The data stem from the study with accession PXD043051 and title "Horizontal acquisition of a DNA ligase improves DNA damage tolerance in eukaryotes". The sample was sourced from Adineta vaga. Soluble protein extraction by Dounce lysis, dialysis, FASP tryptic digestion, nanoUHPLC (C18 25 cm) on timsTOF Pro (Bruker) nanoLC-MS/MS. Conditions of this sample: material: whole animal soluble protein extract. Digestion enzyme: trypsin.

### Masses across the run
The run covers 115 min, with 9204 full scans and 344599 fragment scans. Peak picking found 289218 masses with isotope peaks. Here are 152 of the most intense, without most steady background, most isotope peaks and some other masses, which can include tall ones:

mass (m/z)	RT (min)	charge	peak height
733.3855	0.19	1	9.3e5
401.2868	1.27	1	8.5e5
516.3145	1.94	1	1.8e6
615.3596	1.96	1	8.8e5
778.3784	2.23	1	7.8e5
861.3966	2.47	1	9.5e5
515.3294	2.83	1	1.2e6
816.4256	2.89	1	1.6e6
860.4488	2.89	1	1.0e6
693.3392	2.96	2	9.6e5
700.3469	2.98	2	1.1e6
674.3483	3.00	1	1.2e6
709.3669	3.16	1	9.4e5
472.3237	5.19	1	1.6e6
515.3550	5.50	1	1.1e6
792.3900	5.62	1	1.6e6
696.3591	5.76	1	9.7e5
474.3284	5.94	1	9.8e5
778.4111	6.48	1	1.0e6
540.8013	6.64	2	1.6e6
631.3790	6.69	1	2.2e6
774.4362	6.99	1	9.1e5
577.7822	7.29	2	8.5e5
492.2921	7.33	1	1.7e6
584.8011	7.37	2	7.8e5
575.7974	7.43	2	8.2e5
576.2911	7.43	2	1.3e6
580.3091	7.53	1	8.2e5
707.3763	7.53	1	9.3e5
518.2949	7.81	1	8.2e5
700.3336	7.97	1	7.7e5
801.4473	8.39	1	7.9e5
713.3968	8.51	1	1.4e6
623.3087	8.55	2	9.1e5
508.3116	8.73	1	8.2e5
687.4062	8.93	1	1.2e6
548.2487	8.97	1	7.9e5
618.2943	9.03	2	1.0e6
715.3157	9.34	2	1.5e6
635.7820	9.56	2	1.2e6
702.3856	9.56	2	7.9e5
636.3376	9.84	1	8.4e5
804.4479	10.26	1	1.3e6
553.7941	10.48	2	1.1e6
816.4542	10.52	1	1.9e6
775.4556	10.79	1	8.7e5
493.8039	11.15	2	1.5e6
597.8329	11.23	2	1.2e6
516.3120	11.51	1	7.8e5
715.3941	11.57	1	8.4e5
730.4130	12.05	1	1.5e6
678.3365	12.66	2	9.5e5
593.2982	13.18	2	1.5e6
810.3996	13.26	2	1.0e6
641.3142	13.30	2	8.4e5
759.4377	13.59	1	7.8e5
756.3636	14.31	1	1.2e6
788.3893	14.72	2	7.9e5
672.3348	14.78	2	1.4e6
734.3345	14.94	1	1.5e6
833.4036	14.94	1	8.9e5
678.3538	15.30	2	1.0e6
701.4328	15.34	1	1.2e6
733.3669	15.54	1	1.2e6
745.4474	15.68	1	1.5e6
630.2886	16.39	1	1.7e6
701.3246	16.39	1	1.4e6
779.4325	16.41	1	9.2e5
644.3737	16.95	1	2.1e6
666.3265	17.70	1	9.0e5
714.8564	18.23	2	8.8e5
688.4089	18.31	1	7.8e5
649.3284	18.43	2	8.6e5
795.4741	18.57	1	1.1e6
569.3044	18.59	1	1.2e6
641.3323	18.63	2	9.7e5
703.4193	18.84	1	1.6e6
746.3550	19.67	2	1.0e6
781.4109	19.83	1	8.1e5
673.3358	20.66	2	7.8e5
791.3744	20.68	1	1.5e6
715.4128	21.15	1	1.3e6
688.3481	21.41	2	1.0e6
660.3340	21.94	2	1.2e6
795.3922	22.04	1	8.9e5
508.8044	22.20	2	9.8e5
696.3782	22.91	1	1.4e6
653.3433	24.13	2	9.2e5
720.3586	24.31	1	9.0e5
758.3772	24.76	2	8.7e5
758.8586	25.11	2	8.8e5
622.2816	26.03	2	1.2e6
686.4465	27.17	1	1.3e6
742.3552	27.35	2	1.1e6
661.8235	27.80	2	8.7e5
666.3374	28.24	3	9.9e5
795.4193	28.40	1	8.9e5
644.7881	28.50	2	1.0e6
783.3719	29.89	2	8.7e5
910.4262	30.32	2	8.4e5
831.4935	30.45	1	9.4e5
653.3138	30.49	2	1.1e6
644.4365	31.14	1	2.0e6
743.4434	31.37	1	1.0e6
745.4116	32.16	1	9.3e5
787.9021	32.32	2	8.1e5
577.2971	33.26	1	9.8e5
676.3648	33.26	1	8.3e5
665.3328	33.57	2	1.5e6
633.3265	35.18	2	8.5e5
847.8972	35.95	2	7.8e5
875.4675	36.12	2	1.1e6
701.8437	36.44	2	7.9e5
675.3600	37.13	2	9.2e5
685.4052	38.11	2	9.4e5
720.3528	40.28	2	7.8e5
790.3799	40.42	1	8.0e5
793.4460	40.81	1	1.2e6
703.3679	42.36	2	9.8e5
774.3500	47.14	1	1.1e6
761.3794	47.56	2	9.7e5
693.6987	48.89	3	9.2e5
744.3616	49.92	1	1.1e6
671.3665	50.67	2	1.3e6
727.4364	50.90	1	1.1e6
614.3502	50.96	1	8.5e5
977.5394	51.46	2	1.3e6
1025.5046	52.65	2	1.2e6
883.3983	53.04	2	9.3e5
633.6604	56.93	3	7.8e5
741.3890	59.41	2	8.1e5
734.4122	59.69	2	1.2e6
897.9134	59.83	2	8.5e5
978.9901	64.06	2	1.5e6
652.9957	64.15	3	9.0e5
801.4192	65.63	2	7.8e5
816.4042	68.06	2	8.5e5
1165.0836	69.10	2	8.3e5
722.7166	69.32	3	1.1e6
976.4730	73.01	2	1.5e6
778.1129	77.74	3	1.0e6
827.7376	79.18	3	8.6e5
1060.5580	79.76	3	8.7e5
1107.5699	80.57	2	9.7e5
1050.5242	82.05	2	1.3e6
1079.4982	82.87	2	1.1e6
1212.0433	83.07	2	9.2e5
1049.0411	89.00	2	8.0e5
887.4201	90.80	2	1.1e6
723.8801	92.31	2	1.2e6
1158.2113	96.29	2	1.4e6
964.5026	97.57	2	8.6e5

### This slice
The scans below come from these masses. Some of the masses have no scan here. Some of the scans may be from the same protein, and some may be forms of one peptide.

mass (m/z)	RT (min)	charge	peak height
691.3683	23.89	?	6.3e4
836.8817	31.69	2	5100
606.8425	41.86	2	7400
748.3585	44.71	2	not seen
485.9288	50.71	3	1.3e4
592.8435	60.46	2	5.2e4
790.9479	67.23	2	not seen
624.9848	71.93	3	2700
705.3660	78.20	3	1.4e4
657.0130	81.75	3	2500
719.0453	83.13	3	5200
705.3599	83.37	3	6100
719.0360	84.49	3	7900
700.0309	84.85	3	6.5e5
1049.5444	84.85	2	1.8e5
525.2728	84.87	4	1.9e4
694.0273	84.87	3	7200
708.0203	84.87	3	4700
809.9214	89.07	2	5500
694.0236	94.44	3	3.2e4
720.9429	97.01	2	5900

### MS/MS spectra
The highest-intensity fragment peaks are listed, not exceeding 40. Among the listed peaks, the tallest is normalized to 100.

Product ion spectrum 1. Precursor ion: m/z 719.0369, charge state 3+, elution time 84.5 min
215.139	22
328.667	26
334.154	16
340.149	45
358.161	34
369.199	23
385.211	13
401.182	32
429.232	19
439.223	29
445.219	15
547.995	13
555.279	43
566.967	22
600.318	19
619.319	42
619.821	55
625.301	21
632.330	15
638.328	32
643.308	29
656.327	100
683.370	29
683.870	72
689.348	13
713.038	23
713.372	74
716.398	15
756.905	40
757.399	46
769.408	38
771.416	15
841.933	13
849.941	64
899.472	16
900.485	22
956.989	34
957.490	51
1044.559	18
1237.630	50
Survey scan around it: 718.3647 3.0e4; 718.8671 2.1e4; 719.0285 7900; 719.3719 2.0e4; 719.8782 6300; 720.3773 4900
Candidate sequences:
* EIDVWFKPEEILTWH(+57.02)R | 75%
Source protein: Nucleoside diphosphate kinase (EDS130_LOCUS18344, A0A814LTX5, Adineta ricciae), if the peptide is right
Fragment assignments:
215.139 → a2
328.667 → y4^2
334.154 → internal WF
340.149 → b3-H2O
358.161 → b3
369.199 → y2
385.211 → y5^2
401.182 → internal DVW
439.223 → b4-H2O
555.279 → y3
619.319 → y9^2
619.821 → y9^2 iso1
625.301 → b5-H2O
638.328 → y14^3
643.308 → b5
656.327 → y4
683.370 → y10^2
713.038 → precursor-H2O^3
756.905 → y11^2
769.408 → y5
849.941 → y12^2
899.472 → y13^2
956.989 → y14^2
957.490 → y14^2 iso1
1237.630 → y9

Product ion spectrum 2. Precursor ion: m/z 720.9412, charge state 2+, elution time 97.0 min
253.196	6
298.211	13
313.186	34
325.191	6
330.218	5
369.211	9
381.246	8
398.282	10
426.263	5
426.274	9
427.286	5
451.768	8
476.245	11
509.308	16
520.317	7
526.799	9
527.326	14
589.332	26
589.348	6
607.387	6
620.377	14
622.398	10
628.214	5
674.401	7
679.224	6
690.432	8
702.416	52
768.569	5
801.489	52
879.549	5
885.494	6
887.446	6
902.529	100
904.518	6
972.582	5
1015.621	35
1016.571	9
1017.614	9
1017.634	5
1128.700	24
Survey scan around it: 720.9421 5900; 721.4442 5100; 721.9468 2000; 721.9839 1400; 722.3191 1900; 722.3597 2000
Candidate sequences:
* ALQLLTVILDSVR | 99%
Source protein: Huntingtin (EDS130_LOCUS18583, A0A814M4X5, Adineta ricciae)
Fragment assignments:
313.186 → b3
426.274 → b4
451.768 → y8^2
476.245 → y4
589.332 → y5
620.377 → y11-NH3^2
622.398 → b6-H2O
702.416 → y6
801.489 → y7
885.494 → y8-NH3
902.529 → y8
1015.621 → y9
1128.700 → y10

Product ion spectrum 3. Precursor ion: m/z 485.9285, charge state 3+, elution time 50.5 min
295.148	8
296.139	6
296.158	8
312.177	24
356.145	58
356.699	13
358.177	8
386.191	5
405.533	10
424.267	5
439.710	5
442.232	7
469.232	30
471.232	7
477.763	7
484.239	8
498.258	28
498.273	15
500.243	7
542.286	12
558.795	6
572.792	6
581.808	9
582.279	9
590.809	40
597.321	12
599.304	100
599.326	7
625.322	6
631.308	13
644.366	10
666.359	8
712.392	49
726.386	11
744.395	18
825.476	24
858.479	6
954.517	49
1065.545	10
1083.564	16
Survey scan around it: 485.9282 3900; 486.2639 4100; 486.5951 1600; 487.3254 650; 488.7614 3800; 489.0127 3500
Candidate sequences:
* FKPEEILTWHR | 99%
Source protein: Nucleoside diphosphate kinase (EDS130_LOCUS18344, A0A814LTX5, Adineta ricciae)
Fragment assignments:
295.148 → y2-NH3
312.177 → y2
356.145 → internal PEE
356.699 → y5^2
469.232 → internal PEEI
477.763 → y7^2
484.239 → internal KPEE
498.258 → y3
542.286 → y8^2
581.808 → y9-H2O^2
582.279 → y4-NH3
590.809 → y9^2
599.304 → y4
631.308 → b5
712.392 → y5
726.386 → b6-H2O
744.395 → b6
825.476 → y6
954.517 → y7
1065.545 → y8-H2O
1083.564 → y8

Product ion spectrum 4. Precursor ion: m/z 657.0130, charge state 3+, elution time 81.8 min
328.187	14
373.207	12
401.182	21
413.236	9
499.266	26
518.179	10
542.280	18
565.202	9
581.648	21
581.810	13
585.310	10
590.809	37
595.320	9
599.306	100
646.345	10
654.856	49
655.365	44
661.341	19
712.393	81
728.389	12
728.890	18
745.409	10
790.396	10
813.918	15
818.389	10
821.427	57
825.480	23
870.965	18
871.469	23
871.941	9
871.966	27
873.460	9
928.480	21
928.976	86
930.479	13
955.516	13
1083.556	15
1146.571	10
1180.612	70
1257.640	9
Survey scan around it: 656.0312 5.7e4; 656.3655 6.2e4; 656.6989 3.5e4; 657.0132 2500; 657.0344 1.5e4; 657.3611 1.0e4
Against scan 3, this peptide measures about 513.25 Da heavier. Shared peaks include scan 3's y4, y5, y6, y8, y8^2 and y9^2. Moved by the same mass: scan 3's b6 to 1257.640 (b10 here).
Candidate sequences:
* IDVWFKPEEILTWHR | 99%
Source protein: Nucleoside diphosphate kinase (EDS130_LOCUS18344, A0A814LTX5, Adineta ricciae)
Fragment assignments:
328.187 → b3
401.182 → internal DVW
413.236 → y6^2
499.266 → b8-H2O^2
542.280 → y8^2
581.810 → y9-H2O^2
590.809 → y9^2
599.306 → y4
646.345 → y10-NH3^2
654.856 → y10^2
661.341 → b5
712.393 → y5
728.389 → y11^2
728.890 → y11^2 iso1
821.427 → y12^2
825.480 → y6
870.965 → y13^2
871.469 → y13^2 iso1
871.966 → y13^2 iso2
928.480 → y14^2
1083.556 → y8
1180.612 → y9
1257.640 → b10

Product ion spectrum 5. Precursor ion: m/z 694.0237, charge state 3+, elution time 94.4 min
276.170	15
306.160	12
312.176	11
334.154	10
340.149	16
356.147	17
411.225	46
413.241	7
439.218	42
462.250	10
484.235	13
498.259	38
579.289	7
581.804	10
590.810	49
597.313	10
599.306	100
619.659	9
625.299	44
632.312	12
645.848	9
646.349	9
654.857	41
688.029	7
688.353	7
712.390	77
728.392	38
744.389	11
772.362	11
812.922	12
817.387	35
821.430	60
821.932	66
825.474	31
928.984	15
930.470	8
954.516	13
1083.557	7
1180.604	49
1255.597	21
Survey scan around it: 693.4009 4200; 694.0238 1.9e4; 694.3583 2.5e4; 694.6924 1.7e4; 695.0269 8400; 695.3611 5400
Relative to scan 4, this peptide measures about 111.03 Da heavier. Recurring here: that scan's y6, y6^2, y8, y9, y9^2, y10^2, y11^2 and y12^2. Shifted by that mass: scan 4's b3 to 439.218 (b4 here), b5 to 772.362 (b6 here).
Candidate sequences:
* (-18.01)-EIDVWFKPEEILTWHR | 75%
Source protein: Nucleoside diphosphate kinase (EDS130_LOCUS18344, A0A814LTX5, Adineta ricciae), if the peptide is right
Fragment assignments:
276.170 → internal FK
306.160 → internal WF-CO
312.176 → y2
334.154 → internal WF
340.149 → b3
356.147 → internal PEE
411.225 → a4
413.241 → y6^2
439.218 → b4
462.250 → internal WFK
498.259 → y3
581.804 → y9-H2O^2
590.810 → y9^2
599.306 → y4
625.299 → b5
645.848 → y10-H2O^2
646.349 → y10-NH3^2
654.857 → y10^2
688.029 → precursor-H2O^3
688.353 → precursor-NH3^3
712.390 → y5
728.392 → y11^2
772.362 → b6
812.922 → y12-NH3^2
821.430 → y12^2
821.932 → y12^2 iso1
825.474 → y6
954.516 → y7
1083.557 → y8
1180.604 → y9
1255.597 → b10

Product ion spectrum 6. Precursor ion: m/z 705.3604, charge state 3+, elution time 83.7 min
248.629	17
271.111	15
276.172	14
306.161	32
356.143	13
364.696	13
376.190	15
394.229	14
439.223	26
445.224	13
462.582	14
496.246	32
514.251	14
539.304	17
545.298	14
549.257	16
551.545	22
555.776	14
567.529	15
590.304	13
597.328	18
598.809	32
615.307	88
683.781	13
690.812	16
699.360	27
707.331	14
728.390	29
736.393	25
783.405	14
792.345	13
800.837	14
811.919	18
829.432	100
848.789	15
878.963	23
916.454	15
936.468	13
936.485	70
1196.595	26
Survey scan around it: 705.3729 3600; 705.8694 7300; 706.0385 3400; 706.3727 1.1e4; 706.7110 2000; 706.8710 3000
Candidate sequences:
* EIDVWFKPEEILTW(+15.99)HR | 40%
* EIDVWFKPEEILTWH(+15.99)R | 35%
Source protein: Nucleoside diphosphate kinase (EDS130_LOCUS18344, A0A814LTX5, Adineta ricciae), if the peptide is right
Fragment assignments for the first candidate:
276.172 → internal FK
356.143 → internal PEE
364.696 → y5^2
439.223 → b4-H2O
496.246 → y3-H2O
514.251 → y3
590.304 → y9-NH3^2
598.809 → y9^2
615.307 → y4
699.360 → precursor-H2O^3
728.390 → y5
736.393 → y11^2
829.432 → y12^2
878.963 → y13^2
936.468 → y14^2
1196.595 → y9

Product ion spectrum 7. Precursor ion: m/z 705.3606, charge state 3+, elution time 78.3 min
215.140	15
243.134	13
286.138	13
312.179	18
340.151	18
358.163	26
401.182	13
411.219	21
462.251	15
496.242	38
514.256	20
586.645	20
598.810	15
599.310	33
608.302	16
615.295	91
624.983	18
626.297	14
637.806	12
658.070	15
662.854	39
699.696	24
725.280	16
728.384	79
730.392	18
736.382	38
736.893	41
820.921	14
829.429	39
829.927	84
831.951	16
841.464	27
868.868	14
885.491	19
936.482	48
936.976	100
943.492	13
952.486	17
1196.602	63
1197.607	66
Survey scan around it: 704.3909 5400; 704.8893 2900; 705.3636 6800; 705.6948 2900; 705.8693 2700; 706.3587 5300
Candidate sequences:
* EIDVWFKPEEILTW(+15.99)HR | 85%
* EIDVWFKPEEILTWH(+15.99)R | 5%
Source protein: Nucleoside diphosphate kinase (EDS130_LOCUS18344, A0A814LTX5, Adineta ricciae)
Fragment assignments for the first candidate:
215.140 → a2
243.134 → b2
312.179 → y2
340.151 → b3-H2O
358.163 → b3
401.182 → internal DVW
462.251 → internal WFK
496.242 → y3-H2O
514.256 → y3
598.810 → y9^2
615.295 → y4
662.854 → y10^2
699.696 → precursor-NH3^3
728.384 → y5
736.382 → y11^2
820.921 → y12-NH3^2
829.429 → y12^2
841.464 → y6
936.482 → y14^2
936.976 → y14^2 iso1
952.486 → y7-H2O
1196.602 → y9
1197.607 → y9 iso1

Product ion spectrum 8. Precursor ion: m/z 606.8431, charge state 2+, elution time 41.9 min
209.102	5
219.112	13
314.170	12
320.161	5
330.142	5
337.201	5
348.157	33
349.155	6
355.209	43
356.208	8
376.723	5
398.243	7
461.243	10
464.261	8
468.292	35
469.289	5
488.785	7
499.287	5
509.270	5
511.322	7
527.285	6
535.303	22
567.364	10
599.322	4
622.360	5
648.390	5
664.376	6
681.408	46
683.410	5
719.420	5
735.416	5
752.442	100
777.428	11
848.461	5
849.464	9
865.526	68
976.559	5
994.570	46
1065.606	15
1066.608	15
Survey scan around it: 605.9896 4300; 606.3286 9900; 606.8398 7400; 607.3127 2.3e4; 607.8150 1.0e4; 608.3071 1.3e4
Candidate sequences:
* FAELANVIHAK | 99%
Source protein: Huntingtin (EDS130_LOCUS18583, A0A814M4X5, Adineta ricciae)
Fragment assignments:
209.102 → internal HA
219.112 → b2
314.170 → internal AEL
320.161 → a3
330.142 → b3-H2O
337.201 → y3-H2O
348.157 → b3
355.209 → y3
376.723 → y7^2
398.243 → internal LANV
461.243 → b4
464.261 → internal NVIH
468.292 → y4
488.785 → y9-H2O^2
567.364 → y5
664.376 → y6-NH3
681.408 → y6
735.416 → y7-NH3
752.442 → y7
865.526 → y8
976.559 → y9-H2O
994.570 → y9
1065.606 → y10
1066.608 → y10 iso1

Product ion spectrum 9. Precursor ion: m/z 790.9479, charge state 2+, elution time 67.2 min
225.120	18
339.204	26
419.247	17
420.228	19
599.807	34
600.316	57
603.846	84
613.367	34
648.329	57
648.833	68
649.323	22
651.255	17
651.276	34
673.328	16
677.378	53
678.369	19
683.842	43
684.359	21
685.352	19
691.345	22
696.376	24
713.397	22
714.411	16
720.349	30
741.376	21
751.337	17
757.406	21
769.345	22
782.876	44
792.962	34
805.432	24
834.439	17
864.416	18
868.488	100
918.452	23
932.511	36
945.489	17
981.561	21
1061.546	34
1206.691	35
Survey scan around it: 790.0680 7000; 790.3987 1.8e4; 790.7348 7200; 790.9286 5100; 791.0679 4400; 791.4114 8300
Candidate sequences:
* INFPQLPASPQQLK | 60%
* INFPQIPASPQQLK | 30%
Source protein: Huntingtin (EDS130_LOCUS18583, A0A814M4X5, Adineta ricciae)
Fragment assignments for the first candidate:
339.204 → internal PQL
600.316 → b5
603.846 → y11^2
613.367 → y5
677.378 → y12^2
696.376 → b6-NH3
713.397 → b6
868.488 → y8
981.561 → y9
1206.691 → y11
Looks chimeric with: TDAPHEVIWDIMR [z=2] - y3 419.247, b6 651.276, y5 720.349, y8 1061.546

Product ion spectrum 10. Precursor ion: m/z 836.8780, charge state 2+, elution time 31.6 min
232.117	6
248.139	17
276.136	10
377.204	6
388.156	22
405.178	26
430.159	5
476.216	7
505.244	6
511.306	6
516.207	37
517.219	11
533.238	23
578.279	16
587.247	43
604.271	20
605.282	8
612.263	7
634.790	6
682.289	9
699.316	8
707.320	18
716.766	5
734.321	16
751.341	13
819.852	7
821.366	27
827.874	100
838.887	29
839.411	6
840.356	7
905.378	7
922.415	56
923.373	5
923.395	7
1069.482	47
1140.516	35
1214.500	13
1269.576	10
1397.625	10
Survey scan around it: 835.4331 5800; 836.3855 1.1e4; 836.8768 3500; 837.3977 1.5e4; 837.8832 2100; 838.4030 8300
Candidate sequences:
* QFEQAFTNESNTEK | 99%
Source protein: Huntingtin (EDS130_LOCUS18583, A0A814M4X5, Adineta ricciae)
Fragment assignments:
248.139 → a2
276.136 → b2
377.204 → y3
388.156 → b3-NH3
405.178 → b3
476.216 → internal FEQA
505.244 → a4
516.207 → b4-NH3
533.238 → b4
578.279 → y5
587.247 → b5-NH3
604.271 → b5
634.790 → y11^2
699.316 → y12^2
707.320 → y6
734.321 → b6-NH3
751.341 → b6
821.366 → y7
827.874 → precursor-H2O^2
905.378 → y8-NH3
922.415 → y8
1069.482 → y9
1140.516 → y10
1397.625 → y12

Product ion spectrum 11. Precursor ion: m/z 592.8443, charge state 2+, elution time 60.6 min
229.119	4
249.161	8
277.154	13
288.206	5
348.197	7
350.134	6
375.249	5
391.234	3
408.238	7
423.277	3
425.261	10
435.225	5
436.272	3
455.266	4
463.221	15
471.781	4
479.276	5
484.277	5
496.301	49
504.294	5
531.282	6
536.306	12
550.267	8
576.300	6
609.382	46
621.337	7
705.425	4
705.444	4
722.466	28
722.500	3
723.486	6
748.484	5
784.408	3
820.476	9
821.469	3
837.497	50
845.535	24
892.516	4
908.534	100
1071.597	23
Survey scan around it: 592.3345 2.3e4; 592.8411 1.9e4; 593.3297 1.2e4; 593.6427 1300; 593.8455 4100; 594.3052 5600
Candidate sequences:
* LYADLLAHLR | 99%
Source protein: a variant or close relative of Huntingtin (EDS130_LOCUS18583, A0A814M4X5, Adineta ricciae)
Fragment assignments:
229.119 → internal DL
249.161 → a2
277.154 → b2
288.206 → y2
348.197 → b3
350.134 → internal YAD
408.238 → y3-NH3
425.261 → y3
435.225 → a4
463.221 → b4
479.276 → y4-NH3
496.301 → y4
536.306 → y9^2
576.300 → b5
609.382 → y5
705.444 → y6-NH3
722.466 → y6
820.476 → y7-NH3
837.497 → y7
908.534 → y8
1071.597 → y9

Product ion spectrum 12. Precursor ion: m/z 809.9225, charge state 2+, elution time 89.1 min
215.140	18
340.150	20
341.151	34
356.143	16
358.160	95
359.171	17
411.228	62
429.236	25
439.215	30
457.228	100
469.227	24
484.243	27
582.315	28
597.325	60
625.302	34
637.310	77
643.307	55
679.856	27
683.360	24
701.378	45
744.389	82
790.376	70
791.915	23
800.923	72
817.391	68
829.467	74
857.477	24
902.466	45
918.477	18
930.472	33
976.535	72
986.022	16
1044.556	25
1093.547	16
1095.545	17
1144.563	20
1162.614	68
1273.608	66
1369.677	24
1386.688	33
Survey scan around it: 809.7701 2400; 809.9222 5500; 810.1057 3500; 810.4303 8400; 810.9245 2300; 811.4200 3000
Candidate sequences:
* EIDVWFKPEEILT | 99%
Source protein: Nucleoside diphosphate kinase (EDS130_LOCUS18344, A0A814LTX5, Adineta ricciae)
Fragment assignments:
215.140 → a2
340.150 → b3-H2O
356.143 → internal PEE
358.160 → b3
429.236 → a4
439.215 → b4-H2O
457.228 → b4
469.227 → internal PEEI
484.243 → internal KPEE
582.315 → internal PEEIL
625.302 → b5-H2O
637.310 → b10^2
643.307 → b5
679.856 → y11-H2O^2
683.360 → y6-H2O
701.378 → y6
790.376 → b6
800.923 → precursor-H2O^2
829.467 → y7
918.477 → b7
976.535 → y8
1144.563 → b9
1162.614 → y9
1273.608 → b10
1369.677 → b11-NH3
1386.688 → b11

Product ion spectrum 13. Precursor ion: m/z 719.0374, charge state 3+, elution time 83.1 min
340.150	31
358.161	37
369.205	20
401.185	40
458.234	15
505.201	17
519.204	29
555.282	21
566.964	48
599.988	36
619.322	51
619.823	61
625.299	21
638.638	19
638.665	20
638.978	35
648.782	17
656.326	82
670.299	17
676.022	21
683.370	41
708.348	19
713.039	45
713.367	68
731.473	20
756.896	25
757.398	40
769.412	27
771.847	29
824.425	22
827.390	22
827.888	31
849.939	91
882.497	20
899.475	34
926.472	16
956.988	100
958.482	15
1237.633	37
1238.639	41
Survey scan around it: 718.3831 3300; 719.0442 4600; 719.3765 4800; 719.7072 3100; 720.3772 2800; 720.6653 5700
Compared with scan 7, this peptide measures about 41.03 Da heavier. The peaks in common include that scan's b3. Shifted by that mass: scan 7's y3 to 555.282, y4 to 656.326, y5 to 769.412, y6 to 882.497, y9 to 1237.633.
Candidate sequences:
* EIDVWFKPEEILTWH(+57.02)R | 75%
Source protein: Nucleoside diphosphate kinase (EDS130_LOCUS18344, A0A814LTX5, Adineta ricciae), if the peptide is right
Fragment assignments:
340.150 → b3-H2O
358.161 → b3
369.205 → y2
401.185 → internal DVW
555.282 → y3
599.988 → y13^3
619.322 → y9^2
619.823 → y9^2 iso1
625.299 → b5-H2O
656.326 → y4
676.022 → y15^3
683.370 → y10^2
713.039 → precursor-H2O^3
713.367 → precursor-NH3^3
756.896 → y11^2
757.398 → y11^2 iso1
769.412 → y5
849.939 → y12^2
882.497 → y6
899.475 → y13^2
956.988 → y14^2
1237.633 → y9
1238.639 → y9 iso1

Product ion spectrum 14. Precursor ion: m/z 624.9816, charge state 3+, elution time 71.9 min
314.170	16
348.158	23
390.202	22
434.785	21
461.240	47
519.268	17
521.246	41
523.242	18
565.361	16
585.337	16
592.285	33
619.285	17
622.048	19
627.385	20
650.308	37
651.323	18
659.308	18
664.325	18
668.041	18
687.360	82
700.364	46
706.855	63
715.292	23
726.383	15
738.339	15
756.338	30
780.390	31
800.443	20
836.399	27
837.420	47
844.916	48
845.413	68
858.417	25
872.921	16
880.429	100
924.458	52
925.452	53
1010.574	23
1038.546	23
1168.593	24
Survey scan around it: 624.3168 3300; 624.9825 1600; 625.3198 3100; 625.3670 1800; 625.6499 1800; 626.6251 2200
Candidate sequences:
* IAEFLMMLSHDTLHSK | 99%
Source protein: Huntingtin (EDS130_LOCUS18583, A0A814M4X5, Adineta ricciae)
Fragment assignments:
314.170 → b3
348.158 → internal AEF
390.202 → internal EFL
461.240 → b4
519.268 → y9^2
521.246 → internal EFLM
523.242 → internal FLMM
585.337 → y5
650.308 → y11^2
687.360 → b6-H2O
700.364 → y6
706.855 → y12^2
780.390 → y13^2
836.399 → b7
837.420 → y7
844.916 → y14^2
845.413 → y14^2 iso1
880.429 → y15^2
924.458 → y8
1168.593 → y10

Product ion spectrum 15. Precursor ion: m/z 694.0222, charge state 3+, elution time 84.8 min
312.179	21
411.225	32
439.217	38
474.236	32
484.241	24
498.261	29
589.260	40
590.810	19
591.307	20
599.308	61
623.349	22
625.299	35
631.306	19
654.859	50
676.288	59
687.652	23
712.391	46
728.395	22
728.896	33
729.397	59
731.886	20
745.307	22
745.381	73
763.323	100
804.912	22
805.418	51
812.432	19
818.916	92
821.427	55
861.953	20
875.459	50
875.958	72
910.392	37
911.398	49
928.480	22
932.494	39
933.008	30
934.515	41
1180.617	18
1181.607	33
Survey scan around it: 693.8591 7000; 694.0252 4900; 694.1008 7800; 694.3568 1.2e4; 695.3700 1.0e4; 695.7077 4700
Compared with scan 4, this peptide measures about 111.03 Da heavier. Shared peaks include that scan's y4, y5, y9, y9^2, y10^2, y11^2, y12^2 and y14^2. Shifted by that mass: that scan's b3 to 439.217 (b4 here).
Candidate sequences:
* (-18.01)-EIDVWFKPEEILTWHR | 75%
Source protein: Nucleoside diphosphate kinase (EDS130_LOCUS18344, A0A814LTX5, Adineta ricciae), if the peptide is right
Fragment assignments:
312.179 → y2
411.225 → a4
439.217 → b4
484.241 → internal KPEE
498.261 → y3
590.810 → y9^2
591.307 → y9^2 iso1
599.308 → y4
625.299 → b5
654.859 → y10^2
712.391 → y5
728.395 → y11^2
728.896 → y11^2 iso1
812.432 → y12-H2O^2
821.427 → y12^2
861.953 → y13-H2O^2
875.958 → b14-H2O^2
928.480 → y14^2
1180.617 → y9

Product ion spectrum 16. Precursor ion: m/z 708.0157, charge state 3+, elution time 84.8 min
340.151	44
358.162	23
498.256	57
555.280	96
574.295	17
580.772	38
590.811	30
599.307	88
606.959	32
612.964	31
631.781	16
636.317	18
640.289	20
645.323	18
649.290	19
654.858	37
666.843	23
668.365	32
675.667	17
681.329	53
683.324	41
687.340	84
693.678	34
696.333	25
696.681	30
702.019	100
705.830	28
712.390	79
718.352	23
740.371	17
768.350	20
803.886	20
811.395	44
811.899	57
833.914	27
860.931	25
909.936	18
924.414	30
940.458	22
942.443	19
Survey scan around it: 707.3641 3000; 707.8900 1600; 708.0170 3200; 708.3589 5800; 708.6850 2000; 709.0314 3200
Candidate sequences: none found

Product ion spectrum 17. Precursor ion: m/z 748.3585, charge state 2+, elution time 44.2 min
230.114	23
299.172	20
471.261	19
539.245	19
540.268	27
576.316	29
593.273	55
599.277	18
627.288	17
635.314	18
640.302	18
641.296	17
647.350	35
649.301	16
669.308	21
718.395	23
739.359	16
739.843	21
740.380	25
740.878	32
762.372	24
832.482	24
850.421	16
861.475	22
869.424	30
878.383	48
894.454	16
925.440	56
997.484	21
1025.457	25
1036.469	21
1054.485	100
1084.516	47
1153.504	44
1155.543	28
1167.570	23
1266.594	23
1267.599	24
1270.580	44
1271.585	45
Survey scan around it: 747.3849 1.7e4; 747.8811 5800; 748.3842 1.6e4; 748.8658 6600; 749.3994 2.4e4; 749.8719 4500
Candidate sequences:
* TQLGAFGNNPSMMK | 90%
Source protein: a variant or close relative of Huntingtin (EDS130_LOCUS18583, A0A814M4X5, Adineta ricciae)
Fragment assignments:
230.114 → b2
299.172 → internal QLG
471.261 → b5
593.273 → y5
739.359 → precursor-H2O^2
739.843 → precursor-NH3^2
878.383 → y8
1025.457 → y9
1153.504 → y11
1266.594 → y12
1267.599 → y12 iso1

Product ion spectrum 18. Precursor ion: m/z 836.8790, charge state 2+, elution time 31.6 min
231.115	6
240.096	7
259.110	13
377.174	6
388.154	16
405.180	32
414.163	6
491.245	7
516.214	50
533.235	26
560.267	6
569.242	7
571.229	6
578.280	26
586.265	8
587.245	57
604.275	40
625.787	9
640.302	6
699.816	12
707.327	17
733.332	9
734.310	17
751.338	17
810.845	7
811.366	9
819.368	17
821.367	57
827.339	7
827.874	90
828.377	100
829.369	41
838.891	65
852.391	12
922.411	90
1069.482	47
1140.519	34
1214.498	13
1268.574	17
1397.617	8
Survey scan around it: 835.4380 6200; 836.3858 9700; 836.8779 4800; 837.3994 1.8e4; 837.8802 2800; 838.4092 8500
Same precursor as scan 10 and at about the same time. Recurring here: that scan's b5, b6, y5, y6, y7, y8, y9 and y10.
Candidate sequences:
* QFEQAFTNESNTEK | 99%
Source protein: Huntingtin (EDS130_LOCUS18583, A0A814M4X5, Adineta ricciae)
Fragment assignments:
259.110 → b2-NH3
388.154 → b3-NH3
405.180 → b3
491.245 → y4
516.214 → b4-NH3
533.235 → b4
560.267 → y5-H2O
578.280 → y5
586.265 → b5-H2O
587.245 → b5-NH3
604.275 → b5
625.787 → y11-H2O^2
707.327 → y6
733.332 → b6-H2O
734.310 → b6-NH3
751.338 → b6
821.367 → y7
827.874 → precursor-H2O^2
828.377 → precursor-NH3^2
852.391 → b7
922.411 → y8
1069.482 → y9
1140.519 → y10
1268.574 → y11
1397.617 → b12

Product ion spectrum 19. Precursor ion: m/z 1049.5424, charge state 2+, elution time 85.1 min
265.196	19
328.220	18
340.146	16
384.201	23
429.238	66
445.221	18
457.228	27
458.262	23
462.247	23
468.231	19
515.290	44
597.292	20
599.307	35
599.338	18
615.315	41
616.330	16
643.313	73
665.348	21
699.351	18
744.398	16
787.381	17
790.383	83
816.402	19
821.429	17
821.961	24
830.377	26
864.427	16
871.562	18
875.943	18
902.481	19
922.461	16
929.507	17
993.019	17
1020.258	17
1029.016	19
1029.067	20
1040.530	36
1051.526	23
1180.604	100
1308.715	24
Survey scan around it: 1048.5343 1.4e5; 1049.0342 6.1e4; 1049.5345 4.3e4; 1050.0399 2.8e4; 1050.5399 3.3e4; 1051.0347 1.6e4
Against scan 7, this peptide measures about 15.99 Da lighter. Shifted by that mass, divided by the ion's charge: that scan's y4 to 599.307, y9 to 1180.604, y12^2 to 821.429.
Candidate sequences:
* EIDVWFKPEEILTWHR | 90%
Source protein: Nucleoside diphosphate kinase (EDS130_LOCUS18344, A0A814LTX5, Adineta ricciae)
Fragment assignments:
340.146 → b3-H2O
429.238 → a4
457.228 → b4
599.307 → y4
615.315 → a5
643.313 → b5
790.383 → b6
821.429 → y12^2
1040.530 → precursor-H2O^2
1180.604 → y9
1308.715 → y10

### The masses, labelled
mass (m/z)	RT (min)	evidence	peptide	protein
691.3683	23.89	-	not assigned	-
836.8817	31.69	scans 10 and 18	QFEQAFTNESNTEK	Huntingtin (A0A814M4X5)
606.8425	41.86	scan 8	FAELANVIHAK	Huntingtin (A0A814M4X5)
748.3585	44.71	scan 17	TQLGAFGNNPSMMK	a variant or close relative of Huntingtin (A0A814M4X5)
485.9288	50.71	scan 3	FKPEEILTWHR	Nucleoside diphosphate kinase (A0A814LTX5)
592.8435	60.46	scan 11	LYADLLAHLR	a variant or close relative of Huntingtin (A0A814M4X5)
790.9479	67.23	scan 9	INFPQLPASPQQLK (I or L uncertain)	Huntingtin (A0A814M4X5)
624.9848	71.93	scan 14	IAEFLMMLSHDTLHSK	Huntingtin (A0A814M4X5)
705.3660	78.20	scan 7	EIDVWFKPEEILTW(+15.99)HR (site uncertain)	Nucleoside diphosphate kinase (A0A814LTX5)
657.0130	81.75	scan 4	IDVWFKPEEILTWHR	Nucleoside diphosphate kinase (A0A814LTX5)
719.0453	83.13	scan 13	EIDVWFKPEEILTWH(+57.02)R (uncertain)	Nucleoside diphosphate kinase (A0A814LTX5), if the peptide is right
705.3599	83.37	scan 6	EIDVWFKPEEILTW(+15.99)HR (only a guess)	Nucleoside diphosphate kinase (A0A814LTX5), if the peptide is right
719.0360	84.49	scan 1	EIDVWFKPEEILTWH(+57.02)R (uncertain)	Nucleoside diphosphate kinase (A0A814LTX5), if the peptide is right
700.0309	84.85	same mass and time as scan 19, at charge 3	EIDVWFKPEEILTWHR	Nucleoside diphosphate kinase (A0A814LTX5)
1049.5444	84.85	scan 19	EIDVWFKPEEILTWHR	Nucleoside diphosphate kinase (A0A814LTX5)
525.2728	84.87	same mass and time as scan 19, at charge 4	EIDVWFKPEEILTWHR	Nucleoside diphosphate kinase (A0A814LTX5)
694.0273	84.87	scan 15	(-18.01)-EIDVWFKPEEILTWHR (uncertain)	Nucleoside diphosphate kinase (A0A814LTX5), if the peptide is right
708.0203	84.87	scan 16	not assigned	-
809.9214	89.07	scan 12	EIDVWFKPEEILT	Nucleoside diphosphate kinase (A0A814LTX5)
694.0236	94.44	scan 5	(-18.01)-EIDVWFKPEEILTWHR (uncertain)	Nucleoside diphosphate kinase (A0A814LTX5), if the peptide is right
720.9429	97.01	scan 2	ALQLLTVILDSVR	Huntingtin (A0A814M4X5)

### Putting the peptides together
- Scans 2, 8, 9, 10, 11, 14, 17 and 18: 7 peptides of Huntingtin (EDS130_LOCUS18583, A0A814M4X5, Adineta ricciae) or of its close relatives.
- Scans 3, 4, 7, 12 and 19: 4 peptides of Nucleoside diphosphate kinase (EDS130_LOCUS18344, A0A814LTX5, Adineta ricciae). These scans cover residues 130-145 of its 157 residues. Scans 1, 5, 6, 13 and 15 may belong here too.